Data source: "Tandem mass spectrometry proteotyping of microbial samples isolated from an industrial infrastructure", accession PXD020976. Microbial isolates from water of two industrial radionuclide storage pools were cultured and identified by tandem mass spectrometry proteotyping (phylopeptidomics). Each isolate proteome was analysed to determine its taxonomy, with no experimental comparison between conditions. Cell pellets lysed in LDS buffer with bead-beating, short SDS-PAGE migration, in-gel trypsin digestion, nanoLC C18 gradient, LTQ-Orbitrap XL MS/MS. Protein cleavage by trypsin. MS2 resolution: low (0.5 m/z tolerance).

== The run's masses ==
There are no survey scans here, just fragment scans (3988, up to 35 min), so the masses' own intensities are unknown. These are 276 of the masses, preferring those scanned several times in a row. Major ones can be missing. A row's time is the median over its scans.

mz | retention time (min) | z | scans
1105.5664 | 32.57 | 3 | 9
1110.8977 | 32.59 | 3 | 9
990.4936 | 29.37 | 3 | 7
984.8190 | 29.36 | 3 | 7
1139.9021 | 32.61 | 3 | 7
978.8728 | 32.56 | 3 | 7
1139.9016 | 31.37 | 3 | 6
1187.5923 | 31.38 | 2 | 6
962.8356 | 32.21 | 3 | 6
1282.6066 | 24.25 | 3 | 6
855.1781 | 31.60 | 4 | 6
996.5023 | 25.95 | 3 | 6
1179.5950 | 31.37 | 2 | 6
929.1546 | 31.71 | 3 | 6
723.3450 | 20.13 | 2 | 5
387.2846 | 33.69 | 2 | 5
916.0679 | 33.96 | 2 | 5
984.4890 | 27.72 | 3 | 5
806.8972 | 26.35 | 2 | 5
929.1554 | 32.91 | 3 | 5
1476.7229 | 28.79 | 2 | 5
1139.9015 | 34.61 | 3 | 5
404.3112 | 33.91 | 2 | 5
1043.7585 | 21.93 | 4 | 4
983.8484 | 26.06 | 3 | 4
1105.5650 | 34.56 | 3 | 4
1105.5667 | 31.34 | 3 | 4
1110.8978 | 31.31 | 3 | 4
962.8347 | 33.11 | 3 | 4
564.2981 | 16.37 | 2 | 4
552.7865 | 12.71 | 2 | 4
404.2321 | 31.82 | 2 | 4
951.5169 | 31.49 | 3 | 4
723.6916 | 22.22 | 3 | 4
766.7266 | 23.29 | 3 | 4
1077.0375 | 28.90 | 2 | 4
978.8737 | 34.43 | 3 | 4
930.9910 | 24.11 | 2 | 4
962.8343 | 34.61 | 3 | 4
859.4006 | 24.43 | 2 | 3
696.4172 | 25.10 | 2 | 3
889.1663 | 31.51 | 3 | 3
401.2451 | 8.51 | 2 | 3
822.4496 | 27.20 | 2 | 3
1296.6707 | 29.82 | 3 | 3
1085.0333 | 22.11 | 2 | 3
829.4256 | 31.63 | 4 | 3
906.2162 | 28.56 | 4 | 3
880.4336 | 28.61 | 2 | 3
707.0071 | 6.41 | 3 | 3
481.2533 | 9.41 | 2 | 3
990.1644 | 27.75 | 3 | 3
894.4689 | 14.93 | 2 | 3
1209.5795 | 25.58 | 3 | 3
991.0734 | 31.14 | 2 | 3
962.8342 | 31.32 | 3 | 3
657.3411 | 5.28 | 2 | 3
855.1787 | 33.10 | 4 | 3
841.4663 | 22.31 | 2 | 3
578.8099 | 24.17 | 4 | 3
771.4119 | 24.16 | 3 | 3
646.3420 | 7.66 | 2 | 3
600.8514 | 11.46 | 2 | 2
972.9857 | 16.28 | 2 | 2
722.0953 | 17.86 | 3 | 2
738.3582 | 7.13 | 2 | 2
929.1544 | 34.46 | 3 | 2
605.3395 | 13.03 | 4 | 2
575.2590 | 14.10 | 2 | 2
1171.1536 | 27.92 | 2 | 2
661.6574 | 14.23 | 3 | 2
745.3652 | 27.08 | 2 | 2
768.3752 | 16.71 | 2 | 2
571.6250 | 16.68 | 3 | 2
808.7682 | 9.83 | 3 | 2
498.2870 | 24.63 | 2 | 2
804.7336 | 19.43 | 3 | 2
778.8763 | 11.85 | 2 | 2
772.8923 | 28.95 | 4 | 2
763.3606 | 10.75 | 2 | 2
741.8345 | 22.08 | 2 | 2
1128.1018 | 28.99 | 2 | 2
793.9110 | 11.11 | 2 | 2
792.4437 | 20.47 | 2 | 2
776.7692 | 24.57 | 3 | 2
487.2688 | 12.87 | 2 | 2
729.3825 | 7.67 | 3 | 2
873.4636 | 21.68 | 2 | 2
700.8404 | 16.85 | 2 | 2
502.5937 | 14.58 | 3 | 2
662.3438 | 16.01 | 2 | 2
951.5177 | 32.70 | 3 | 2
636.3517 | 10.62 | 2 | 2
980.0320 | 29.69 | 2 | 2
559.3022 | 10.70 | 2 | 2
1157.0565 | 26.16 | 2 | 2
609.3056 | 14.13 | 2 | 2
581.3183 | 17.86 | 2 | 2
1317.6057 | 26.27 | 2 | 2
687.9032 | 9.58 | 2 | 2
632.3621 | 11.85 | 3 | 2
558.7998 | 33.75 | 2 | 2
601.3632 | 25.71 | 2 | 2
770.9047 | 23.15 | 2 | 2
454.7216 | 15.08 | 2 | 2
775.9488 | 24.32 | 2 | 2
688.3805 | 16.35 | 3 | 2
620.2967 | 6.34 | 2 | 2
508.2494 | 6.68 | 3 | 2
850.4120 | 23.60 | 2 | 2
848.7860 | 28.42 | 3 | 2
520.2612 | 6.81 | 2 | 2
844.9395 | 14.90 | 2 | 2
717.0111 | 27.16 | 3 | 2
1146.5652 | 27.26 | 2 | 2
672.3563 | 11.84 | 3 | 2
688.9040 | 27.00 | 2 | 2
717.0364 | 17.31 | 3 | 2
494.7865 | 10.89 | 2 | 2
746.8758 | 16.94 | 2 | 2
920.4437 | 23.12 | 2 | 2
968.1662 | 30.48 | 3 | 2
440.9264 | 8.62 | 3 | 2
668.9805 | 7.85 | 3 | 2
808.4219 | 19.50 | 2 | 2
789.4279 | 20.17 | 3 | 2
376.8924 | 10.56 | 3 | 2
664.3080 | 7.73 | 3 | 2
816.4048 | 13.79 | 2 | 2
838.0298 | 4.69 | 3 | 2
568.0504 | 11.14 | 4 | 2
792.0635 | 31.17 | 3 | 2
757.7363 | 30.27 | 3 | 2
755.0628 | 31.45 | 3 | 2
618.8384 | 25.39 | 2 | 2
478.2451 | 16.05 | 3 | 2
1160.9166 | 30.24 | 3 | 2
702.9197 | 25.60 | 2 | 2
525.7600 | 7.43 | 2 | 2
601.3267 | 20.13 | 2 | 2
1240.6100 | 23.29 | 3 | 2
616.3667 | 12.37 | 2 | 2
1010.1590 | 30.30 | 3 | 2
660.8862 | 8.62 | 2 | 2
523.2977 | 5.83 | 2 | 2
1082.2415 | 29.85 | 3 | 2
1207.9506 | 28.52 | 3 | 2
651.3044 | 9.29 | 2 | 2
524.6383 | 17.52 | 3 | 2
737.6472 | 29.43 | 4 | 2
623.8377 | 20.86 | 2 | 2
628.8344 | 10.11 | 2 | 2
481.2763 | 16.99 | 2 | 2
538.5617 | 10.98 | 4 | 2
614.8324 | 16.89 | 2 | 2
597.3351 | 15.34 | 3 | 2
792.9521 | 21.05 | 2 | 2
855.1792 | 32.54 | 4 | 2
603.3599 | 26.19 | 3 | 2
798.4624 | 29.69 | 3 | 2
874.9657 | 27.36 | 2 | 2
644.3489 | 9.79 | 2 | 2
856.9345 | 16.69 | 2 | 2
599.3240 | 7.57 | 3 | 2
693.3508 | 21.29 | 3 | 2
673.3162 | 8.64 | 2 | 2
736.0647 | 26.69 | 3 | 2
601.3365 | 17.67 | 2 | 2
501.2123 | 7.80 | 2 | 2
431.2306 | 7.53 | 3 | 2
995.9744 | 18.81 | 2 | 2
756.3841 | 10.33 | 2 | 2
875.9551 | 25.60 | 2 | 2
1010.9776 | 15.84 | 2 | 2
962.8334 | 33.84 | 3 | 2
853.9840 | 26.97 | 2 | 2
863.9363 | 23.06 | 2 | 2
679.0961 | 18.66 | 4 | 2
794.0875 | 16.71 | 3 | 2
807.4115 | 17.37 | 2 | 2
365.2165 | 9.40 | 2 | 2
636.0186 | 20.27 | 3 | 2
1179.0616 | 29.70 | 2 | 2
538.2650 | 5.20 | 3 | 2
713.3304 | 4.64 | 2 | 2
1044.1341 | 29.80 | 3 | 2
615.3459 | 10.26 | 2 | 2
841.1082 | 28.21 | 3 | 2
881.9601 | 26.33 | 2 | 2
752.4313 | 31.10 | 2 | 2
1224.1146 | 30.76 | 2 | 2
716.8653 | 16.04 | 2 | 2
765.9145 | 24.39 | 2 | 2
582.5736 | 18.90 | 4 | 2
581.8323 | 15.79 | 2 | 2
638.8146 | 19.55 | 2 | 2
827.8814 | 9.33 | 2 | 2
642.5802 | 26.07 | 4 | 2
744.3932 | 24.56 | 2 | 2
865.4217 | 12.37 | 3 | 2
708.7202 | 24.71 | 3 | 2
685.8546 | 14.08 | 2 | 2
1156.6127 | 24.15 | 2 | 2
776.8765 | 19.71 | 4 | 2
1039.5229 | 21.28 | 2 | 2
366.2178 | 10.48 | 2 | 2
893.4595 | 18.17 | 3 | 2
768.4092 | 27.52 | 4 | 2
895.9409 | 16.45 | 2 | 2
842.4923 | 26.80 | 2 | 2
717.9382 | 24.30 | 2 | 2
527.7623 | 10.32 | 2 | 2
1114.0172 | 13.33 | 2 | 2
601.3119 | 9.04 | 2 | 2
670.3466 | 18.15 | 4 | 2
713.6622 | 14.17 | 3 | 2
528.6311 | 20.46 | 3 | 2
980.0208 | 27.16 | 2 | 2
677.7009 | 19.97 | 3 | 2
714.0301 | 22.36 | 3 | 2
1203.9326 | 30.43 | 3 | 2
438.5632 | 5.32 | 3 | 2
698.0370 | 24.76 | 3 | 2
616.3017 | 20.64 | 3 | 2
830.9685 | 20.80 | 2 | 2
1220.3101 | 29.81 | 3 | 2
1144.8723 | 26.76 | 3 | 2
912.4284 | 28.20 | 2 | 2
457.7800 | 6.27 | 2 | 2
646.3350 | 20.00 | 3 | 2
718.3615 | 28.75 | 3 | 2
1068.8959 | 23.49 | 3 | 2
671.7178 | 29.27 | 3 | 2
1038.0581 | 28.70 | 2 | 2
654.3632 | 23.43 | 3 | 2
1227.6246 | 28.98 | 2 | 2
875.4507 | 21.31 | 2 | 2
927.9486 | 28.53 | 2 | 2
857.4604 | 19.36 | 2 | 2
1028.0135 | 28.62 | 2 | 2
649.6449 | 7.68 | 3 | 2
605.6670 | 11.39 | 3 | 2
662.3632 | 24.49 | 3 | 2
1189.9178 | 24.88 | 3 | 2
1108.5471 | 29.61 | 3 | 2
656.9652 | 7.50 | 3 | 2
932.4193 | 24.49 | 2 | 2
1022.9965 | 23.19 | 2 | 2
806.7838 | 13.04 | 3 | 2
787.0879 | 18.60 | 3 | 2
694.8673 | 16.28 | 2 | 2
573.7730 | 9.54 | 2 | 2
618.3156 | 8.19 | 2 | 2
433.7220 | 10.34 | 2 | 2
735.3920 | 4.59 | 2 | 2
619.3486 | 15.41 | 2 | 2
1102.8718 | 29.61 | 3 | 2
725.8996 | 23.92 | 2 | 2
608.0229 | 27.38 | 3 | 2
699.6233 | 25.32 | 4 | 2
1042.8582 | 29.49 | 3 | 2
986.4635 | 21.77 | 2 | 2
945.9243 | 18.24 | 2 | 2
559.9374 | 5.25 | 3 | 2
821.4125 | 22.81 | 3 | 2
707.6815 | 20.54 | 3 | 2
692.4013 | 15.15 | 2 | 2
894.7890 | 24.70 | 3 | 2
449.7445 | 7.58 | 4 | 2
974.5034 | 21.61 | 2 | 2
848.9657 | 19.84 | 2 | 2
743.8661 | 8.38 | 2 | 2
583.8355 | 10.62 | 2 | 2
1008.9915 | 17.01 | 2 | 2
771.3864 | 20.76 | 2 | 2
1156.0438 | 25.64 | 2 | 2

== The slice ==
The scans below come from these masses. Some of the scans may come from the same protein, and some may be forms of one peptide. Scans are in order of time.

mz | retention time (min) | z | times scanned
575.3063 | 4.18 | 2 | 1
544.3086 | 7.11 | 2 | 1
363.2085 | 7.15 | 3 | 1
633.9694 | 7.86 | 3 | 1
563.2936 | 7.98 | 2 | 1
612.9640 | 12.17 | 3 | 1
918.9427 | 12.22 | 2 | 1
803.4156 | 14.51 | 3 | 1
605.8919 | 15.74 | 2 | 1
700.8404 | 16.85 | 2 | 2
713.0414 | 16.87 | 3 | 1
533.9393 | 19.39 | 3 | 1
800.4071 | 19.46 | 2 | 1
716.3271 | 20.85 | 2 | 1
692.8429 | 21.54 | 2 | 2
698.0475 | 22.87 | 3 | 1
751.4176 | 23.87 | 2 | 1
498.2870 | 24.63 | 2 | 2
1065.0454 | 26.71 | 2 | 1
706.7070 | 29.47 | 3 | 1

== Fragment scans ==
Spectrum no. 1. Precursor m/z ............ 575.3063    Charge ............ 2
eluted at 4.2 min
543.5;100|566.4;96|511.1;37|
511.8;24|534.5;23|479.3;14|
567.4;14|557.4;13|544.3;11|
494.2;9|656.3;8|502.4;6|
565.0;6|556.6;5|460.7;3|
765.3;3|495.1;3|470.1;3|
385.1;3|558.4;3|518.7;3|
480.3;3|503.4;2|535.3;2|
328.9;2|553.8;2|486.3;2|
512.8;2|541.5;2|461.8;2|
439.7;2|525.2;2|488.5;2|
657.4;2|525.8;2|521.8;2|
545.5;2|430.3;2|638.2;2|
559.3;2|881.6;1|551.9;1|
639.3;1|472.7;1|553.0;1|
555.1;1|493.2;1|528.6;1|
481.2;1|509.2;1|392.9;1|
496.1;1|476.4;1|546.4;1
Candidate: LRDRDM[Oxidation]VTK
Match probability: 0.45
Peak annotations:
* 494.2 = y4
* 765.3 = y6
* 518.7 = y8^2+
* 385.1 = b3
* 656.3 = b5
* 566.4 = prec-H2O^2+
* 495.1 = y4 iso1
* 657.4 = b5 iso1

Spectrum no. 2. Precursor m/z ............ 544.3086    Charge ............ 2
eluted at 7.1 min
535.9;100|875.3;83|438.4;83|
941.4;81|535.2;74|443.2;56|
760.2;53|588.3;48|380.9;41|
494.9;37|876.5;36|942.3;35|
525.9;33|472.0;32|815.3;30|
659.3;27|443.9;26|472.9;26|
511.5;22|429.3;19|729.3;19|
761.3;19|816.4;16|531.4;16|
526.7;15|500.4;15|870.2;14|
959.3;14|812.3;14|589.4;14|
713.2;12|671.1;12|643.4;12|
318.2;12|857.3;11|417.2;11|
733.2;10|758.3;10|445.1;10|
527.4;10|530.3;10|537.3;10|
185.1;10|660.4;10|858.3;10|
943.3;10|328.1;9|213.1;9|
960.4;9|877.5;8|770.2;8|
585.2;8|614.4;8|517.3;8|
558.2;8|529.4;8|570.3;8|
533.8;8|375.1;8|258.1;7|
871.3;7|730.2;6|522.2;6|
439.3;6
Candidate: VLDTAGRVEK
Match probability: 0.99
Peak annotations:
* 375.1 = y3
* 531.4 = y4
* 588.3 = y5
* 659.3 = y6
* 760.2 = y7
* 380.9 = y7^2+
* 875.3 = y8
* 438.4 = y8^2+
* 494.9 = y9^2+
* 213.1 = b2
* 328.1 = b3
* 429.3 = b4
* 500.4 = b5
* 713.2 = b7
* 812.3 = b8
* 941.4 = b9
* 258.1 = y2-H2O
* 570.3 = y5-H2O
* 185.1 = a2
* 535.2 = prec-H2O^2+
* 589.4 = y5 iso1
* 660.4 = y6 iso1
* 761.3 = y7 iso1
* 876.5 = y8 iso1
* 942.3 = b9 iso1

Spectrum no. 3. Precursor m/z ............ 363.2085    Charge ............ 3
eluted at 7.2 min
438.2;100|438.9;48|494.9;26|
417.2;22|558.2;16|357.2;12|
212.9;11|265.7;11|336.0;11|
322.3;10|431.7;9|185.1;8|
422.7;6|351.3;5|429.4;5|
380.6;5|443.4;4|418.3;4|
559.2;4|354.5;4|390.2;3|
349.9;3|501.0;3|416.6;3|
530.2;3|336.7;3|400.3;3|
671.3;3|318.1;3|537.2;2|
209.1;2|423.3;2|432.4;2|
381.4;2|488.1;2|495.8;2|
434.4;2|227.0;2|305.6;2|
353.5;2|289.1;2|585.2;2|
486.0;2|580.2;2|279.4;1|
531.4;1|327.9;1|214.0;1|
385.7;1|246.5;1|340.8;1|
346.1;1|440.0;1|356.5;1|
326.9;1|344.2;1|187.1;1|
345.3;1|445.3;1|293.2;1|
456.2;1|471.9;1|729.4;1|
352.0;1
Same neutral mass as scan 2, at another charge and at about the same time. Shared peaks include that scan's b2, y7^2+, y8^2+ and y9^2+.
Candidate: VLDTAGRVEK
Match probability: 0.85
Not ruled out: SGKGDIIVNGK 0.10
Another sequence also explains some of the peaks.
Peak annotations (first sequence):
* 380.6 = y7^2+
* 438.2 = y8^2+
* 494.9 = y9^2+
* 212.9 = b2

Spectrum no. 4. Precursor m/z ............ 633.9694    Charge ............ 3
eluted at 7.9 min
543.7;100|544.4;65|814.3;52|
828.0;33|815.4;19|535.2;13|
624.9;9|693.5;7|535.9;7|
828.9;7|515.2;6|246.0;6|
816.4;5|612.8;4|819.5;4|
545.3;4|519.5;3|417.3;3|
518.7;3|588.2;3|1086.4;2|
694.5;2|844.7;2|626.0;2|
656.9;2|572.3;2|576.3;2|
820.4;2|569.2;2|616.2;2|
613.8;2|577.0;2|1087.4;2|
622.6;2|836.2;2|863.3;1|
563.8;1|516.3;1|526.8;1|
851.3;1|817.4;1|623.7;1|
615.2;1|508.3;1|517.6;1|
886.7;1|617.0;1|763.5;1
Candidate: NREDNSRVDPEAAAEAR
Match probability: 0.99
Peak annotations:
* 246.0 = y2
* 588.2 = y6
* 814.3 = y8
* 693.5 = y13^2+
* 515.2 = b4
* 1086.4 = b9
* 543.7 = b9^2+
* 828.0 = b15^2+
* 535.2 = b9-NH3^2+ or b9-H2O^2+
* 516.3 = b4 iso1
* 1087.4 = b9 iso1

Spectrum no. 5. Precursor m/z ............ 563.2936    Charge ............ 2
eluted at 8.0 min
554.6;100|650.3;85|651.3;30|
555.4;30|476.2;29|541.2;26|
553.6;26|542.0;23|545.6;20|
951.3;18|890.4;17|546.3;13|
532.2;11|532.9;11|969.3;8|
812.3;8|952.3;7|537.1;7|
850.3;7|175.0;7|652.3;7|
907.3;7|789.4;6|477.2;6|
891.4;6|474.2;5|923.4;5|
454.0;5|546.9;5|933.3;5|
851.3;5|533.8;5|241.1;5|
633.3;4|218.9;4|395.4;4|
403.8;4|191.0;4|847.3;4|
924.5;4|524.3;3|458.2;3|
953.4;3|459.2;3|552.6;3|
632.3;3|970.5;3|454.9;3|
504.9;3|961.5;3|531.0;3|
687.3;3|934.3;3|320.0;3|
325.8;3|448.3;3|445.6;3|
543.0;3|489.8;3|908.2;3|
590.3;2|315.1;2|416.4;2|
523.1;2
Candidate: FATRPGGYTR
Match probability: 0.99
Peak annotations:
* 175.0 = y1
* 650.3 = y6
* 907.3 = y8
* 320.0 = b3
* 476.2 = b4
* 687.3 = b7
* 850.3 = b8
* 951.3 = b9
* 632.3 = y6-H2O
* 633.3 = y6-NH3
* 789.4 = y7-NH3
* 890.4 = y8-NH3
* 961.5 = y9-NH3
* 458.2 = b4-H2O
* 933.3 = b9-H2O
* 191.0 = a2
* 448.3 = a4
* 554.6 = prec-H2O^2+
* 477.2 = b4 iso1
* 651.3 = y6 iso1
* 851.3 = b8 iso1
* 891.4 = y8-NH3 iso1
* 908.2 = y8 iso1
* 952.3 = b9 iso1

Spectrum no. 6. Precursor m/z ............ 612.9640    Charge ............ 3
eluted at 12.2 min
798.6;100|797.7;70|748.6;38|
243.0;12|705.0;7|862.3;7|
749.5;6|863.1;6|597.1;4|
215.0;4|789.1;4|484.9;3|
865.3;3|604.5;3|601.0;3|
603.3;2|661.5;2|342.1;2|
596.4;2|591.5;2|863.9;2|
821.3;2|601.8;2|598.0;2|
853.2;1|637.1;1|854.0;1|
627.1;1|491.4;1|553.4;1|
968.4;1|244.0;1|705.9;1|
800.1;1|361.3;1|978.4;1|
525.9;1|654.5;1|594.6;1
Candidate: IEVSSESHPFYTGQQK
Match probability: 0.99
Peak annotations:
* 484.9 = y8^2+
* 597.1 = y10^2+
* 661.5 = y11^2+
* 705.0 = y12^2+
* 748.6 = y13^2+
* 797.7 = y14^2+
* 862.3 = y15^2+
* 243.0 = b2
* 342.1 = b3

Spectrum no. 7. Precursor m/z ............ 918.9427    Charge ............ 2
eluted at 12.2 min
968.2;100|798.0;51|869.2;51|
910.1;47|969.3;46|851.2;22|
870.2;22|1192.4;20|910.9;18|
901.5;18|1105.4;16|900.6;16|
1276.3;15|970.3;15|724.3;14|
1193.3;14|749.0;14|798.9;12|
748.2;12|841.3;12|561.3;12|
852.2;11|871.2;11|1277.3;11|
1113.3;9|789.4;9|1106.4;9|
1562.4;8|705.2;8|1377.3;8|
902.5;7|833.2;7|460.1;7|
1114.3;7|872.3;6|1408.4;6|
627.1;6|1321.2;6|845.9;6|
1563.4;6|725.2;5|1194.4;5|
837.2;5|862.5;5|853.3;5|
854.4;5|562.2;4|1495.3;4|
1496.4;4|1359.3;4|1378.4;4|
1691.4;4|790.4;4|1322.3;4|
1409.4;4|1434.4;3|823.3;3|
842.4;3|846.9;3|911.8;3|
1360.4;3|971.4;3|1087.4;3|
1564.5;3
The same neutral mass as scan 6, at another charge and at about the same time. The peaks in common include scan 6's y13^2+, y14^2+ and y15^2+.
Candidate: IEVSSESHPFYTGQQK
Match probability: 0.99
Peak annotations:
* 460.1 = y4
* 561.3 = y5
* 724.3 = y6
* 968.2 = y8
* 1105.4 = y9
* 1192.4 = y10
* 1408.4 = y12
* 748.2 = y13^2+
* 798.0 = y14^2+
* 862.5 = y15^2+
* 869.2 = b8
* 1113.3 = b10
* 1276.3 = b11
* 1377.3 = b12
* 1434.4 = b13
* 1562.4 = b14
* 1087.4 = y9-H2O
* 627.1 = b6-H2O
* 851.2 = b8-H2O
* 1359.3 = b12-H2O
* 841.3 = a8
* 910.1 = prec-H2O^2+
* 562.2 = y5 iso1
* 725.2 = y6 iso1
* 852.2 = b8-H2O iso1
* 870.2 = b8 iso1
* 969.3 = y8 iso1
* 1106.4 = y9 iso1
* 1114.3 = b10 iso1
* 1193.3 = y10 iso1
* 1277.3 = b11 iso1
* 1360.4 = b12-H2O iso1
* 1378.4 = b12 iso1
* 1409.4 = y12 iso1
* 1563.4 = b14 iso1

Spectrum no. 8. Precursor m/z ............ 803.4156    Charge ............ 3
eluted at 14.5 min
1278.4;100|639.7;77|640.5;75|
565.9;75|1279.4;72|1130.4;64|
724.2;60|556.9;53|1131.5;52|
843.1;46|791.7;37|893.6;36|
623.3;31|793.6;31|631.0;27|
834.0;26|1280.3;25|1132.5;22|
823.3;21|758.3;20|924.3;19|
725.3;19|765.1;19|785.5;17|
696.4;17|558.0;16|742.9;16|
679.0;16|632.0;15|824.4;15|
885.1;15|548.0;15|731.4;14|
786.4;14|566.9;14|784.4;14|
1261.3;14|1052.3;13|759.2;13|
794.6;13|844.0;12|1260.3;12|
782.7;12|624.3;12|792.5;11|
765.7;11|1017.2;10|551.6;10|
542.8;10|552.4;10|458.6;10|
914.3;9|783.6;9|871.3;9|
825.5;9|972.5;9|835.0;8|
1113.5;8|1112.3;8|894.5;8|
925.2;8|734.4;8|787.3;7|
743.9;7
Candidate: no confident match

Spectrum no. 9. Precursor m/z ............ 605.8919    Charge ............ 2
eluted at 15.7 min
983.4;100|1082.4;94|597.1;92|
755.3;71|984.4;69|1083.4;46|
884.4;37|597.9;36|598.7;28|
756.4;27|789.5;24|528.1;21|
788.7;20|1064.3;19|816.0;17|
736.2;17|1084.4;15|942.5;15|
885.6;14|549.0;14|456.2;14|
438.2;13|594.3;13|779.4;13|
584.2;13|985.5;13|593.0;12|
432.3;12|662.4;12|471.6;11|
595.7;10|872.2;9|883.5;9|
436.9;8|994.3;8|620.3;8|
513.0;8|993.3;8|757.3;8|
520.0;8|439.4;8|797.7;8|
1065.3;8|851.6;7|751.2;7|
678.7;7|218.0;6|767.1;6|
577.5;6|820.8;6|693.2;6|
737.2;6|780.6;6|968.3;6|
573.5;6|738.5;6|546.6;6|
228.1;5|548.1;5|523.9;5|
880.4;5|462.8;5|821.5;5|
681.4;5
Candidate: KVVEPLITLAK
Match probability: 0.99
Peak annotations:
* 218.0 = y2
* 755.3 = y7
* 884.4 = y8
* 983.4 = y9
* 1082.4 = y10
* 228.1 = b2
* 456.2 = b4
* 779.4 = b7
* 880.4 = b8
* 438.2 = b4-H2O
* 597.1 = prec-H2O^2+
* 756.4 = y7 iso1
* 885.6 = y8 iso1
* 984.4 = y9 iso1
* 1083.4 = y10 iso1

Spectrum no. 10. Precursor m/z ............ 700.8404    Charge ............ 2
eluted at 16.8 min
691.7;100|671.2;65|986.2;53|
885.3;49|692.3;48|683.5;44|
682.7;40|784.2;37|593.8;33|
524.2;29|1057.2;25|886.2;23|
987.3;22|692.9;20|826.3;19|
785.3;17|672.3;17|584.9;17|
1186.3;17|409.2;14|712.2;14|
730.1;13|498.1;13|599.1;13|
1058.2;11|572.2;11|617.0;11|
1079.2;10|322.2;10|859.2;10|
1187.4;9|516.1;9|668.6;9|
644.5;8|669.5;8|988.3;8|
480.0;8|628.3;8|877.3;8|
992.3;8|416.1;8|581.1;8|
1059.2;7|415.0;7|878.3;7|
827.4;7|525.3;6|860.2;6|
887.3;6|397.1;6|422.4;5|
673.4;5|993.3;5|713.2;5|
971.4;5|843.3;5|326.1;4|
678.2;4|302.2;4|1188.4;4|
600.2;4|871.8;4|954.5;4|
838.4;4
Candidate: LTEATTLM[Oxidation]DSFR
Match probability: 0.99
Peak annotations:
* 322.2 = y2
* 409.2 = y3
* 524.2 = y4
* 671.2 = y5
* 784.2 = y6
* 885.3 = y7
* 986.2 = y8
* 1057.2 = y9
* 1186.3 = y10
* 593.8 = y10^2+
* 644.5 = y11^2+
* 415.0 = b4
* 516.1 = b5
* 617.0 = b6
* 730.1 = b7
* 877.3 = b8
* 992.3 = b9
* 1079.2 = b10
* 326.1 = b3-H2O
* 397.1 = b4-H2O
* 498.1 = b5-H2O
* 599.1 = b6-H2O
* 712.2 = b7-H2O
* 859.2 = b8-H2O
* 691.7 = prec-H2O^2+
* 525.3 = y4 iso1
* 600.2 = b6-H2O iso1
* 672.3 = y5 iso1
* 713.2 = b7-H2O iso1
* 785.3 = y6 iso1
* 860.2 = b8-H2O iso1
* 886.2 = y7 iso1
* 987.3 = y8 iso1
* 993.3 = b9 iso1
* 1058.2 = y9 iso1
* 1187.4 = y10 iso1

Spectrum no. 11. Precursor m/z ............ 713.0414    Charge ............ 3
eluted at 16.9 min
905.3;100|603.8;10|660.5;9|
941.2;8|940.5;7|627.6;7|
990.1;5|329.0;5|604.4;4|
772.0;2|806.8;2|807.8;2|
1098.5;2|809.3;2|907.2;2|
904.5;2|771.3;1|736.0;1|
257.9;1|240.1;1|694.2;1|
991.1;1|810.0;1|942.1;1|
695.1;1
Candidate: unidentified

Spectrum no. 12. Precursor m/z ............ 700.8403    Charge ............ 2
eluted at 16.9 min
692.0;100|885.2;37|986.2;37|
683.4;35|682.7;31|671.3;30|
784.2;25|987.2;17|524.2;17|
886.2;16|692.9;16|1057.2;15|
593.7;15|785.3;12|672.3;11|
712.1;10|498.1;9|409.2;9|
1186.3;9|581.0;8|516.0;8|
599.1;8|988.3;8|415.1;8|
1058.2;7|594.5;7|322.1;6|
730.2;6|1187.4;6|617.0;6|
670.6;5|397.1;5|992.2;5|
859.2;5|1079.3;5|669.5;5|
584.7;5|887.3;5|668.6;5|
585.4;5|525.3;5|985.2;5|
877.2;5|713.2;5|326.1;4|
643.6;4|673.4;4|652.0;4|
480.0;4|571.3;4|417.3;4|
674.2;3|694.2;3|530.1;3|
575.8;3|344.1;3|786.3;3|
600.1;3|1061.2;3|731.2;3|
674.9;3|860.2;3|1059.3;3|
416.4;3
The same precursor as scan 10 and at about the same time. Recurring here: scan 10's y4, y5, y6, y7, y8, y9, y10 and y10^2+.
Candidate: LTEATTLM[Oxidation]DSFR
Match probability: 0.99
Peak annotations:
* 322.1 = y2
* 409.2 = y3
* 524.2 = y4
* 671.3 = y5
* 784.2 = y6
* 885.2 = y7
* 986.2 = y8
* 1057.2 = y9
* 1186.3 = y10
* 593.7 = y10^2+
* 344.1 = b3
* 415.1 = b4
* 516.0 = b5
* 730.2 = b7
* 877.2 = b8
* 992.2 = b9
* 1079.3 = b10
* 326.1 = b3-H2O
* 397.1 = b4-H2O
* 498.1 = b5-H2O
* 599.1 = b6-H2O
* 712.1 = b7-H2O
* 859.2 = b8-H2O
* 1061.2 = b10-H2O
* 692.0 = prec-H2O^2+
* 525.3 = y4 iso1
* 600.1 = b6-H2O iso1
* 672.3 = y5 iso1
* 713.2 = b7-H2O iso1
* 731.2 = b7 iso1
* 785.3 = y6 iso1
* 860.2 = b8-H2O iso1
* 886.2 = y7 iso1
* 987.2 = y8 iso1
* 1058.2 = y9 iso1
* 1187.4 = y10 iso1

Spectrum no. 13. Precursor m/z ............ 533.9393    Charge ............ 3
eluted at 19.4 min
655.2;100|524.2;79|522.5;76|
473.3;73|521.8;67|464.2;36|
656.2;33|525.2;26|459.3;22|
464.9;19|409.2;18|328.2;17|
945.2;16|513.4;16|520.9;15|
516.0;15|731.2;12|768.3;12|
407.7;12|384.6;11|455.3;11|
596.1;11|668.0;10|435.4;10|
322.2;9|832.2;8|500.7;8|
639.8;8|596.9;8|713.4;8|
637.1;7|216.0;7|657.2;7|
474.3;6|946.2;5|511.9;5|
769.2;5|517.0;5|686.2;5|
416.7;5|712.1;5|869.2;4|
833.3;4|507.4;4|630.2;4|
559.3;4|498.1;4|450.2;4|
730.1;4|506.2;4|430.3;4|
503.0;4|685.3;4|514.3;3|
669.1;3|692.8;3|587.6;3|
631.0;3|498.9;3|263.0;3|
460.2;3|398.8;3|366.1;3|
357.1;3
Against scan 10, this peptide measures about 199.13 Da heavier. The peaks in common include that scan's y2, y3 and y4.
Candidate: SKLTEATTLMDSFR
Match probability: 0.99
Peak annotations:
* 322.2 = y2
* 409.2 = y3
* 524.2 = y4
* 655.2 = y5
* 328.2 = y5^2+
* 768.3 = y6
* 384.6 = y6^2+
* 435.4 = y7^2+
* 692.8 = y12^2+
* 216.0 = b2
* 430.3 = b4
* 559.3 = b5
* 731.2 = b7
* 416.7 = b8^2+
* 473.3 = b9^2+
* 596.1 = b11^2+
* 639.8 = b12^2+
* 506.2 = y4-H2O
* 407.7 = b8-H2O^2+
* 464.2 = b9-H2O^2+
* 525.2 = y4 iso1
* 656.2 = y5 iso1
* 769.2 = y6 iso1

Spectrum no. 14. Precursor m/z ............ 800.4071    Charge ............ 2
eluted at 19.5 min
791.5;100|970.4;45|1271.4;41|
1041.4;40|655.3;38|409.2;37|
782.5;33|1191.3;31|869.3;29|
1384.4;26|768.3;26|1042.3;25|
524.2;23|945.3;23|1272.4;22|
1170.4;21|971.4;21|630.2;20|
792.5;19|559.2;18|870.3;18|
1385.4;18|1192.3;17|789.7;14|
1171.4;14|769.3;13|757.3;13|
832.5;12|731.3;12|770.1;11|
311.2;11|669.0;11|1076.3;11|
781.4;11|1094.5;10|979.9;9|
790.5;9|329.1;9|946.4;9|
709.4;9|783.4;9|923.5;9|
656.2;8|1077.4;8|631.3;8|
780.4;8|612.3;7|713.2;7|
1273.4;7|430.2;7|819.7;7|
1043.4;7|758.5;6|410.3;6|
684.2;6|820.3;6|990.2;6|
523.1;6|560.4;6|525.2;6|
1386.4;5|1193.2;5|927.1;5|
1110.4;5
Same neutral mass as scan 13, at another charge and at about the same time. Shared peaks include scan 13's b4, b5, b7, y3, y4, y5 and y6.
Candidate: SKLTEATTLMDSFR
Match probability: 0.99
Peak annotations:
* 409.2 = y3
* 524.2 = y4
* 655.3 = y5
* 768.3 = y6
* 869.3 = y7
* 970.4 = y8
* 1041.4 = y9
* 1170.4 = y10
* 1271.4 = y11
* 1384.4 = y12
* 329.1 = b3
* 430.2 = b4
* 559.2 = b5
* 630.2 = b6
* 731.3 = b7
* 832.5 = b8
* 945.3 = b9
* 1076.3 = b10
* 1191.3 = b11
* 311.2 = b3-H2O
* 612.3 = b6-H2O
* 713.2 = b7-H2O
* 791.5 = prec-H2O^2+
* 410.3 = y3 iso1
* 525.2 = y4 iso1
* 560.4 = b5 iso1
* 631.3 = b6 iso1
* 656.2 = y5 iso1
* 769.3 = y6 iso1
* 870.3 = y7 iso1
* 946.4 = b9 iso1
* 971.4 = y8 iso1
* 1042.3 = y9 iso1
* 1077.4 = b10 iso1
* 1171.4 = y10 iso1
* 1192.3 = b11 iso1
* 1272.4 = y11 iso1
* 1385.4 = y12 iso1

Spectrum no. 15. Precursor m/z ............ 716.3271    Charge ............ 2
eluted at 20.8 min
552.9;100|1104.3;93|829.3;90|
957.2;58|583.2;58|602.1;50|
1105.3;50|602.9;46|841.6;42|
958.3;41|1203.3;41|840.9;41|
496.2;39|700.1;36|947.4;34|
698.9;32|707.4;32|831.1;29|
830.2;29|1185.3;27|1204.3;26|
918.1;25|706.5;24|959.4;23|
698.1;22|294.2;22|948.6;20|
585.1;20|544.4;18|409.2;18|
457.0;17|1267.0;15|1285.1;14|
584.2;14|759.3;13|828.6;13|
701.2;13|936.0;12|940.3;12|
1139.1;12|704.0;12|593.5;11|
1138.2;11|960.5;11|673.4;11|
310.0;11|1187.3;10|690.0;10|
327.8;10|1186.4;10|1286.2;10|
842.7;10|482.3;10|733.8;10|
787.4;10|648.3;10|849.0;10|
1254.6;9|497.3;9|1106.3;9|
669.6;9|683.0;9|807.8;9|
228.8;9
Candidate: EVVFQDMSSDFK
Match probability: 0.99
Peak annotations:
* 294.2 = y2
* 409.2 = y3
* 496.2 = y4
* 583.2 = y5
* 829.3 = y7
* 957.2 = y8
* 1104.3 = y9
* 552.9 = y9^2+
* 1203.3 = y10
* 602.1 = y10^2+
* 228.8 = b2
* 327.8 = b3
* 1138.2 = b10
* 940.3 = y8-NH3
* 1185.3 = y10-H2O
* 310.0 = b3-H2O
* 457.0 = b4-H2O
* 585.1 = b5-H2O
* 700.1 = b6-H2O
* 831.1 = b7-H2O
* 918.1 = b8-H2O
* 707.4 = prec-H2O^2+
* 497.3 = y4 iso1
* 584.2 = y5 iso1
* 701.2 = b6-H2O iso1
* 830.2 = y7 iso1
* 958.3 = y8 iso1
* 1105.3 = y9 iso1
* 1186.4 = y10-H2O iso1
* 1204.3 = y10 iso1

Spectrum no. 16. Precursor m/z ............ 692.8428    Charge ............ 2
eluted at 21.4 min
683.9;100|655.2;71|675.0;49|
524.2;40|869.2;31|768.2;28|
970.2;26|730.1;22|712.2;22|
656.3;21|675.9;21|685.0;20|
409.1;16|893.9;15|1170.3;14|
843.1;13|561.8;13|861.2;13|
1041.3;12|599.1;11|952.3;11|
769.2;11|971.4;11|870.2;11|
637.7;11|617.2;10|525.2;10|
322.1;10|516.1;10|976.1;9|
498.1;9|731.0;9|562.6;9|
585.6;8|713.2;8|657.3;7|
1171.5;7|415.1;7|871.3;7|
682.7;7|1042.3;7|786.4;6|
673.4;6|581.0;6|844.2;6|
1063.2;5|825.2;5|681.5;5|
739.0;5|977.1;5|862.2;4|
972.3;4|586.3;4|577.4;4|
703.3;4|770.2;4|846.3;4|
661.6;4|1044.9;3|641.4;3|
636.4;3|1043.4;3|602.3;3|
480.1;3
Against scan 12, this peptide measures about 15.99 Da lighter. The peaks in common include that scan's b4, b5, b7, y2, y3 and y4. Shifted by that mass: scan 12's b8 to 861.2, b9 to 976.1, b10 to 1063.2, y5 to 655.2, y6 to 768.2.
Candidate: LTEATTLMDSFR
Match probability: 0.99
Peak annotations:
* 322.1 = y2
* 409.1 = y3
* 524.2 = y4
* 655.2 = y5
* 768.2 = y6
* 869.2 = y7
* 970.2 = y8
* 1041.3 = y9
* 1170.3 = y10
* 585.6 = y10^2+
* 415.1 = b4
* 516.1 = b5
* 617.2 = b6
* 730.1 = b7
* 861.2 = b8
* 976.1 = b9
* 1063.2 = b10
* 952.3 = y8-H2O
* 498.1 = b5-H2O
* 599.1 = b6-H2O
* 712.2 = b7-H2O
* 843.1 = b8-H2O
* 683.9 = prec-H2O^2+
* 525.2 = y4 iso1
* 656.3 = y5 iso1
* 713.2 = b7-H2O iso1
* 731.0 = b7 iso1
* 769.2 = y6 iso1
* 844.2 = b8-H2O iso1
* 862.2 = b8 iso1
* 870.2 = y7 iso1
* 971.4 = y8 iso1
* 977.1 = b9 iso1
* 1042.3 = y9 iso1
* 1171.5 = y10 iso1

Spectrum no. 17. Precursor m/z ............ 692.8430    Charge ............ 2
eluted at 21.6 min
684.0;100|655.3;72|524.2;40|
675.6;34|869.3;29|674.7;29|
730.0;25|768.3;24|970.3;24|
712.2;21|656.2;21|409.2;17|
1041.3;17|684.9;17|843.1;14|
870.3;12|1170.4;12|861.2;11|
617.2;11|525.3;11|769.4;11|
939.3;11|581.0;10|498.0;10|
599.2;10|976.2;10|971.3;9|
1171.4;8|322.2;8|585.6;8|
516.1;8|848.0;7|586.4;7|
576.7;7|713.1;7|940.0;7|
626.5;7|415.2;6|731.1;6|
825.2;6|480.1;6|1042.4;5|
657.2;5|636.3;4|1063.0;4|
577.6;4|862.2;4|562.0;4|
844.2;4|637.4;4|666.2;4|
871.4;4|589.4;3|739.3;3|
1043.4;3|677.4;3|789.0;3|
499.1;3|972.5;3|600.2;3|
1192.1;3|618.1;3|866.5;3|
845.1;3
The same precursor as scan 16 and at about the same time. Shared peaks include that scan's y3, y4, y5, y6, y7, y8, y9 and y10.
Candidate: LTEATTLMDSFR
Match probability: 0.99
Peak annotations:
* 409.2 = y3
* 524.2 = y4
* 655.3 = y5
* 768.3 = y6
* 869.3 = y7
* 970.3 = y8
* 1041.3 = y9
* 1170.4 = y10
* 636.3 = y11^2+
* 415.2 = b4
* 516.1 = b5
* 617.2 = b6
* 861.2 = b8
* 599.2 = b6-H2O
* 684.0 = prec-H2O^2+
* 525.3 = y4 iso1
* 600.2 = b6-H2O iso1
* 618.1 = b6 iso1
* 656.2 = y5 iso1
* 769.4 = y6 iso1
* 862.2 = b8 iso1
* 870.3 = y7 iso1
* 971.3 = y8 iso1
* 1042.4 = y9 iso1
* 1171.4 = y10 iso1

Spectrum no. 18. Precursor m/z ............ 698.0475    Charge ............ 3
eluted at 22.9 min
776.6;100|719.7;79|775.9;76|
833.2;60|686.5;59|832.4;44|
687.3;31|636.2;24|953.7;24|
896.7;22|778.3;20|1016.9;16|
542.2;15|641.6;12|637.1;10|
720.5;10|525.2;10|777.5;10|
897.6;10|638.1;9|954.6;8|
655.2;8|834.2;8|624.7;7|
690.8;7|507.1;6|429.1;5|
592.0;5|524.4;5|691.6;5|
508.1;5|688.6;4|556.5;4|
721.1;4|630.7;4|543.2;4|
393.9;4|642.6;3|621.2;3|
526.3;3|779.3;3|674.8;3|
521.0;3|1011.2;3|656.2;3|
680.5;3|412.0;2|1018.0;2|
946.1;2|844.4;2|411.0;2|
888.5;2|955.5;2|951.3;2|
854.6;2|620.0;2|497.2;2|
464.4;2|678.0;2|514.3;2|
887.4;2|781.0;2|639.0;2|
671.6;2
Candidate: ADNQILGVVAALQQQRPDR
Match probability: 0.99
Peak annotations:
* 556.5 = y9^2+
* 641.6 = y11^2+
* 719.7 = y13^2+
* 832.4 = y15^2+
* 896.7 = y16^2+
* 953.7 = y17^2+
* 636.2 = y17^3+
* 1011.2 = y18^2+
* 429.1 = b4
* 542.2 = b5
* 655.2 = b6
* 525.2 = b5-NH3 or y4-H2O
* 775.9 = y14^2+ or b15^2+
* 656.2 = b6 iso1

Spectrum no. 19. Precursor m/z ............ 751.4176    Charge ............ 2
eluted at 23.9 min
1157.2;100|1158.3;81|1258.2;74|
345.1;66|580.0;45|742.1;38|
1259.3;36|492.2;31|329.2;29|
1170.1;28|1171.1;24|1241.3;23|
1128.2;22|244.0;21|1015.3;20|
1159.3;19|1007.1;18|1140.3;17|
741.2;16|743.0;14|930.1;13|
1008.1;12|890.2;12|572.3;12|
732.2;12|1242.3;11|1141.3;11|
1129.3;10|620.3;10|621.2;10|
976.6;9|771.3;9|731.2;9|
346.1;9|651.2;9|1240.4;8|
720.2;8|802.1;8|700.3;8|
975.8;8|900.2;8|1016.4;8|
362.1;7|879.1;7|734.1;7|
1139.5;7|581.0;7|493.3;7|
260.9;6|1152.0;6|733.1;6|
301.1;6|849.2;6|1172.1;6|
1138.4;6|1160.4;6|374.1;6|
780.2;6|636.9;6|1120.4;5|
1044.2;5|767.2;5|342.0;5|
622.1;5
Candidate: FLIIDEAQNLTPK
Match probability: 0.99
Peak annotations:
* 244.0 = y2
* 345.1 = y3
* 572.3 = y5
* 771.3 = y7
* 900.2 = y8
* 1015.3 = y9
* 1128.2 = y10
* 1241.3 = y11
* 260.9 = b2
* 374.1 = b3
* 731.2 = b6
* 802.1 = b7
* 930.1 = b8
* 1044.2 = b9
* 1157.2 = b10
* 1258.2 = b11
* 1140.3 = b10-NH3
* 1240.4 = b11-H2O
* 742.1 = prec-H2O^2+
* 1016.4 = y9 iso1
* 1129.3 = y10 iso1
* 1141.3 = b10-NH3 iso1
* 1158.3 = b10 iso1
* 1242.3 = y11 iso1
* 1259.3 = b11 iso1

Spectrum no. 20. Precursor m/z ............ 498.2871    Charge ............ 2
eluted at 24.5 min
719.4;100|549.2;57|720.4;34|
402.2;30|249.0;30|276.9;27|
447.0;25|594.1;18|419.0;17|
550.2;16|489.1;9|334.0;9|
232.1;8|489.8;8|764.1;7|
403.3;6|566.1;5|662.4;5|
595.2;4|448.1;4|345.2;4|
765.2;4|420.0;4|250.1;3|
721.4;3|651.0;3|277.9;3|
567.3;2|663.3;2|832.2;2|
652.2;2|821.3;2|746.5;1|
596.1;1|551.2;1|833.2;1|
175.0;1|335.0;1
Candidate: YLGLFGIGR
Match probability: 0.99
Peak annotations:
* 175.0 = y1
* 232.1 = y2
* 345.2 = y3
* 402.2 = y4
* 549.2 = y5
* 662.4 = y6
* 719.4 = y7
* 276.9 = b2
* 334.0 = b3
* 447.0 = b4
* 594.1 = b5
* 249.0 = a2
* 566.1 = a5
* 489.1 = prec-H2O^2+
* 403.3 = y4 iso1
* 448.1 = b4 iso1
* 550.2 = y5 iso1
* 595.2 = b5 iso1
* 663.3 = y6 iso1
* 720.4 = y7 iso1

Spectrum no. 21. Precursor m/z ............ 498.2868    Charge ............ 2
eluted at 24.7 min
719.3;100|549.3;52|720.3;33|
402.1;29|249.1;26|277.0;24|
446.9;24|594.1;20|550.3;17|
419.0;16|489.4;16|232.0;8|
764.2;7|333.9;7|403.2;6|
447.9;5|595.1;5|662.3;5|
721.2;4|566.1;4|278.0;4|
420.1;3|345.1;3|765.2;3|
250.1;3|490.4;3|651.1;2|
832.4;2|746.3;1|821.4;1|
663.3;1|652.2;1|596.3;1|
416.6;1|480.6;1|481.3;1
The same precursor as scan 20 and at about the same time. Recurring here: scan 20's b4, b5, y2, y3, y4, y5, y6 and y7.
Candidate: YLGLFGIGR
Match probability: 0.99
Peak annotations:
* 232.0 = y2
* 345.1 = y3
* 402.1 = y4
* 549.3 = y5
* 662.3 = y6
* 719.3 = y7
* 277.0 = b2
* 333.9 = b3
* 446.9 = b4
* 594.1 = b5
* 764.2 = b7
* 821.4 = b8
* 249.1 = a2
* 489.4 = prec-H2O^2+
* 403.2 = y4 iso1
* 447.9 = b4 iso1
* 550.3 = y5 iso1
* 595.1 = b5 iso1
* 663.3 = y6 iso1
* 720.3 = y7 iso1
* 765.2 = b7 iso1

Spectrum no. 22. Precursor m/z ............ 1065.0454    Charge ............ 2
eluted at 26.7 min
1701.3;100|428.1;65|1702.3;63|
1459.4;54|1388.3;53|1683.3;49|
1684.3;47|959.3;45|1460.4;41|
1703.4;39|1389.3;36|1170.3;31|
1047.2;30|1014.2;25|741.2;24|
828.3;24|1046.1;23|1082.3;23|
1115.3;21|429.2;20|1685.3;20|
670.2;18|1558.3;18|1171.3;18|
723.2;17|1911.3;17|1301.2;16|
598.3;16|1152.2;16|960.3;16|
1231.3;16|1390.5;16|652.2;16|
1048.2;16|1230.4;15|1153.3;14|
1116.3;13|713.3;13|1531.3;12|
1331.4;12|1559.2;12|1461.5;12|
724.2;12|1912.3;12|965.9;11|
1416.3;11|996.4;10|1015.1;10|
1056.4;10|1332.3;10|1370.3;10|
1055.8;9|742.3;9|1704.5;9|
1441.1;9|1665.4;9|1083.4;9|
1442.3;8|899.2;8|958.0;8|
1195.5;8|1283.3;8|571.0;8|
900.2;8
Candidate: TLDQLVAGTDGVMDDGLPLAK
Match probability: 0.99
Peak annotations:
* 428.1 = y4
* 598.3 = y6
* 828.3 = y8
* 959.3 = y9
* 1115.3 = y11
* 1230.4 = y12
* 1331.4 = y13
* 1388.3 = y14
* 1459.4 = y15
* 1558.3 = y16
* 958.0 = y19^2+
* 571.0 = b5
* 670.2 = b6
* 741.2 = b7
* 899.2 = b9
* 1014.2 = b10
* 1170.3 = b12
* 1301.2 = b13
* 1416.3 = b14
* 1531.3 = b15
* 652.2 = b6-H2O
* 723.2 = b7-H2O
* 1152.2 = b12-H2O
* 1283.3 = b13-H2O
* 713.3 = y7 or a7
* 1055.8 = prec-H2O^2+
* 429.2 = y4 iso1
* 742.3 = b7 iso1
* 960.3 = y9 iso1
* 1015.1 = b10 iso1
* 1116.3 = y11 iso1
* 1171.3 = b12 iso1
* 1332.3 = y13 iso1
* 1389.3 = y14 iso1
* 1460.4 = y15 iso1
* 1559.2 = y16 iso1

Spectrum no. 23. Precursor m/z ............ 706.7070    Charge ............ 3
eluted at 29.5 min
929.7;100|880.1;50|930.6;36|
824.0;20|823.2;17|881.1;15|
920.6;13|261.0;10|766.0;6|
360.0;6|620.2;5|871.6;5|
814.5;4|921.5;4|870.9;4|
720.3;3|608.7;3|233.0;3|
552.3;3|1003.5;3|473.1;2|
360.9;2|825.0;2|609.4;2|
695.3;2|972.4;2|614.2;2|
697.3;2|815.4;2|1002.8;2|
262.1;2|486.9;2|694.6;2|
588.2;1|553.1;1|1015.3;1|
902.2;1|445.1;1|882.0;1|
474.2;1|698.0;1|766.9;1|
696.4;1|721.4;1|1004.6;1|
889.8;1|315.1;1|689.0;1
Candidate: LFVLDTNVLMHDPTSLFR
Match probability: 0.99
Peak annotations:
* 720.3 = y6
* 552.3 = y9^2+
* 608.7 = y10^2+
* 766.0 = y13^2+
* 823.2 = y14^2+
* 880.1 = y15^2+
* 929.7 = y16^2+
* 261.0 = b2
* 360.0 = b3
* 473.1 = b4
* 870.9 = y15-H2O^2+
* 233.0 = a2
* 920.6 = y16-H2O^2+ or y16-NH3^2+
* 721.4 = y6 iso1

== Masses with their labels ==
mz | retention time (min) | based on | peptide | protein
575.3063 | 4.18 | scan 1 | LRDRDM[Oxidation]VTK (only a guess) | rplQ, if the peptide is right
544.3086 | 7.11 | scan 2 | VLDTAGRVEK | rpmE2
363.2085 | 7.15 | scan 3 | VLDTAGRVEK | rpmE2
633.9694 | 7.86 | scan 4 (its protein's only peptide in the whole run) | NREDNSRVDPEAAAEAR | glcA (rests on one peptide)
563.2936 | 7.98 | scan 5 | FATRPGGYTR | rplQ
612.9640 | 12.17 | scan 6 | IEVSSESHPFYTGQQK | rpmE2
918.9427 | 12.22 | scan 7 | IEVSSESHPFYTGQQK | rpmE2
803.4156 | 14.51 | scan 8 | no label | -
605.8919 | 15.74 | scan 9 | KVVEPLITLAK | rplQ
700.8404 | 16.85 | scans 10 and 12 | LTEATTLM[Oxidation]DSFR | Fimbrial protein (A0ABN9I2D5)
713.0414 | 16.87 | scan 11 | no label | -
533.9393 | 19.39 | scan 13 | SKLTEATTLMDSFR | Fimbrial protein (A0ABN9I2D5)
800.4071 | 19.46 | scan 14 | SKLTEATTLMDSFR | Fimbrial protein (A0ABN9I2D5)
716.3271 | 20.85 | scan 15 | EVVFQDMSSDFK | rpmE2
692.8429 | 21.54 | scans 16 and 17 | LTEATTLMDSFR | Fimbrial protein (A0ABN9I2D5)
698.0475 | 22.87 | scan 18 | ADNQILGVVAALQQQRPDR | AAA family ATPase (A0A2P4RK44)
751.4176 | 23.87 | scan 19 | FLIIDEAQNLTPK | AAA family ATPase (A0A2P4RK44)
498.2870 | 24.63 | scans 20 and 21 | YLGLFGIGR | Fimbrial protein (A0ABN9I2D5)
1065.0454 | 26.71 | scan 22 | TLDQLVAGTDGVMDDGLPLAK | AAA family ATPase (A0A2P4RK44)
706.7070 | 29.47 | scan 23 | LFVLDTNVLMHDPTSLFR | AAA family ATPase (A0A2P4RK44)

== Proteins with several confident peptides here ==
- Scans 2, 3, 6, 7 and 15: 3 peptides of Large ribosomal subunit protein bL31B (rpmE2, B2U9R5, Ralstonia pickettii). These scans cover residues 11-22 and 47-72 of its 86 residues.
- Scans 5 and 9: 2 peptides of Large ribosomal subunit protein bL17 (rplQ, B2UEJ2, Ralstonia pickettii). These scans cover residues 46-56 and 87-96 of its 132 residues. Scan 1 may belong here too.
- Scans 10, 12, 13, 14, 16, 17, 20 and 21: 3 peptides of Fimbrial protein (pilE_2, A0ABN9I2D5, Ralstonia pickettii). These scans cover residues 44-57 and 122-130 of its 167 residues.
- Scans 18, 19, 22 and 23: 4 peptides of AAA family ATPase (GJQ57_15425, A0A2P4RK44, Ralstonia pickettii). These scans cover residues 115-132, 168-188, 218-236 and 493-505 of its 575 residues.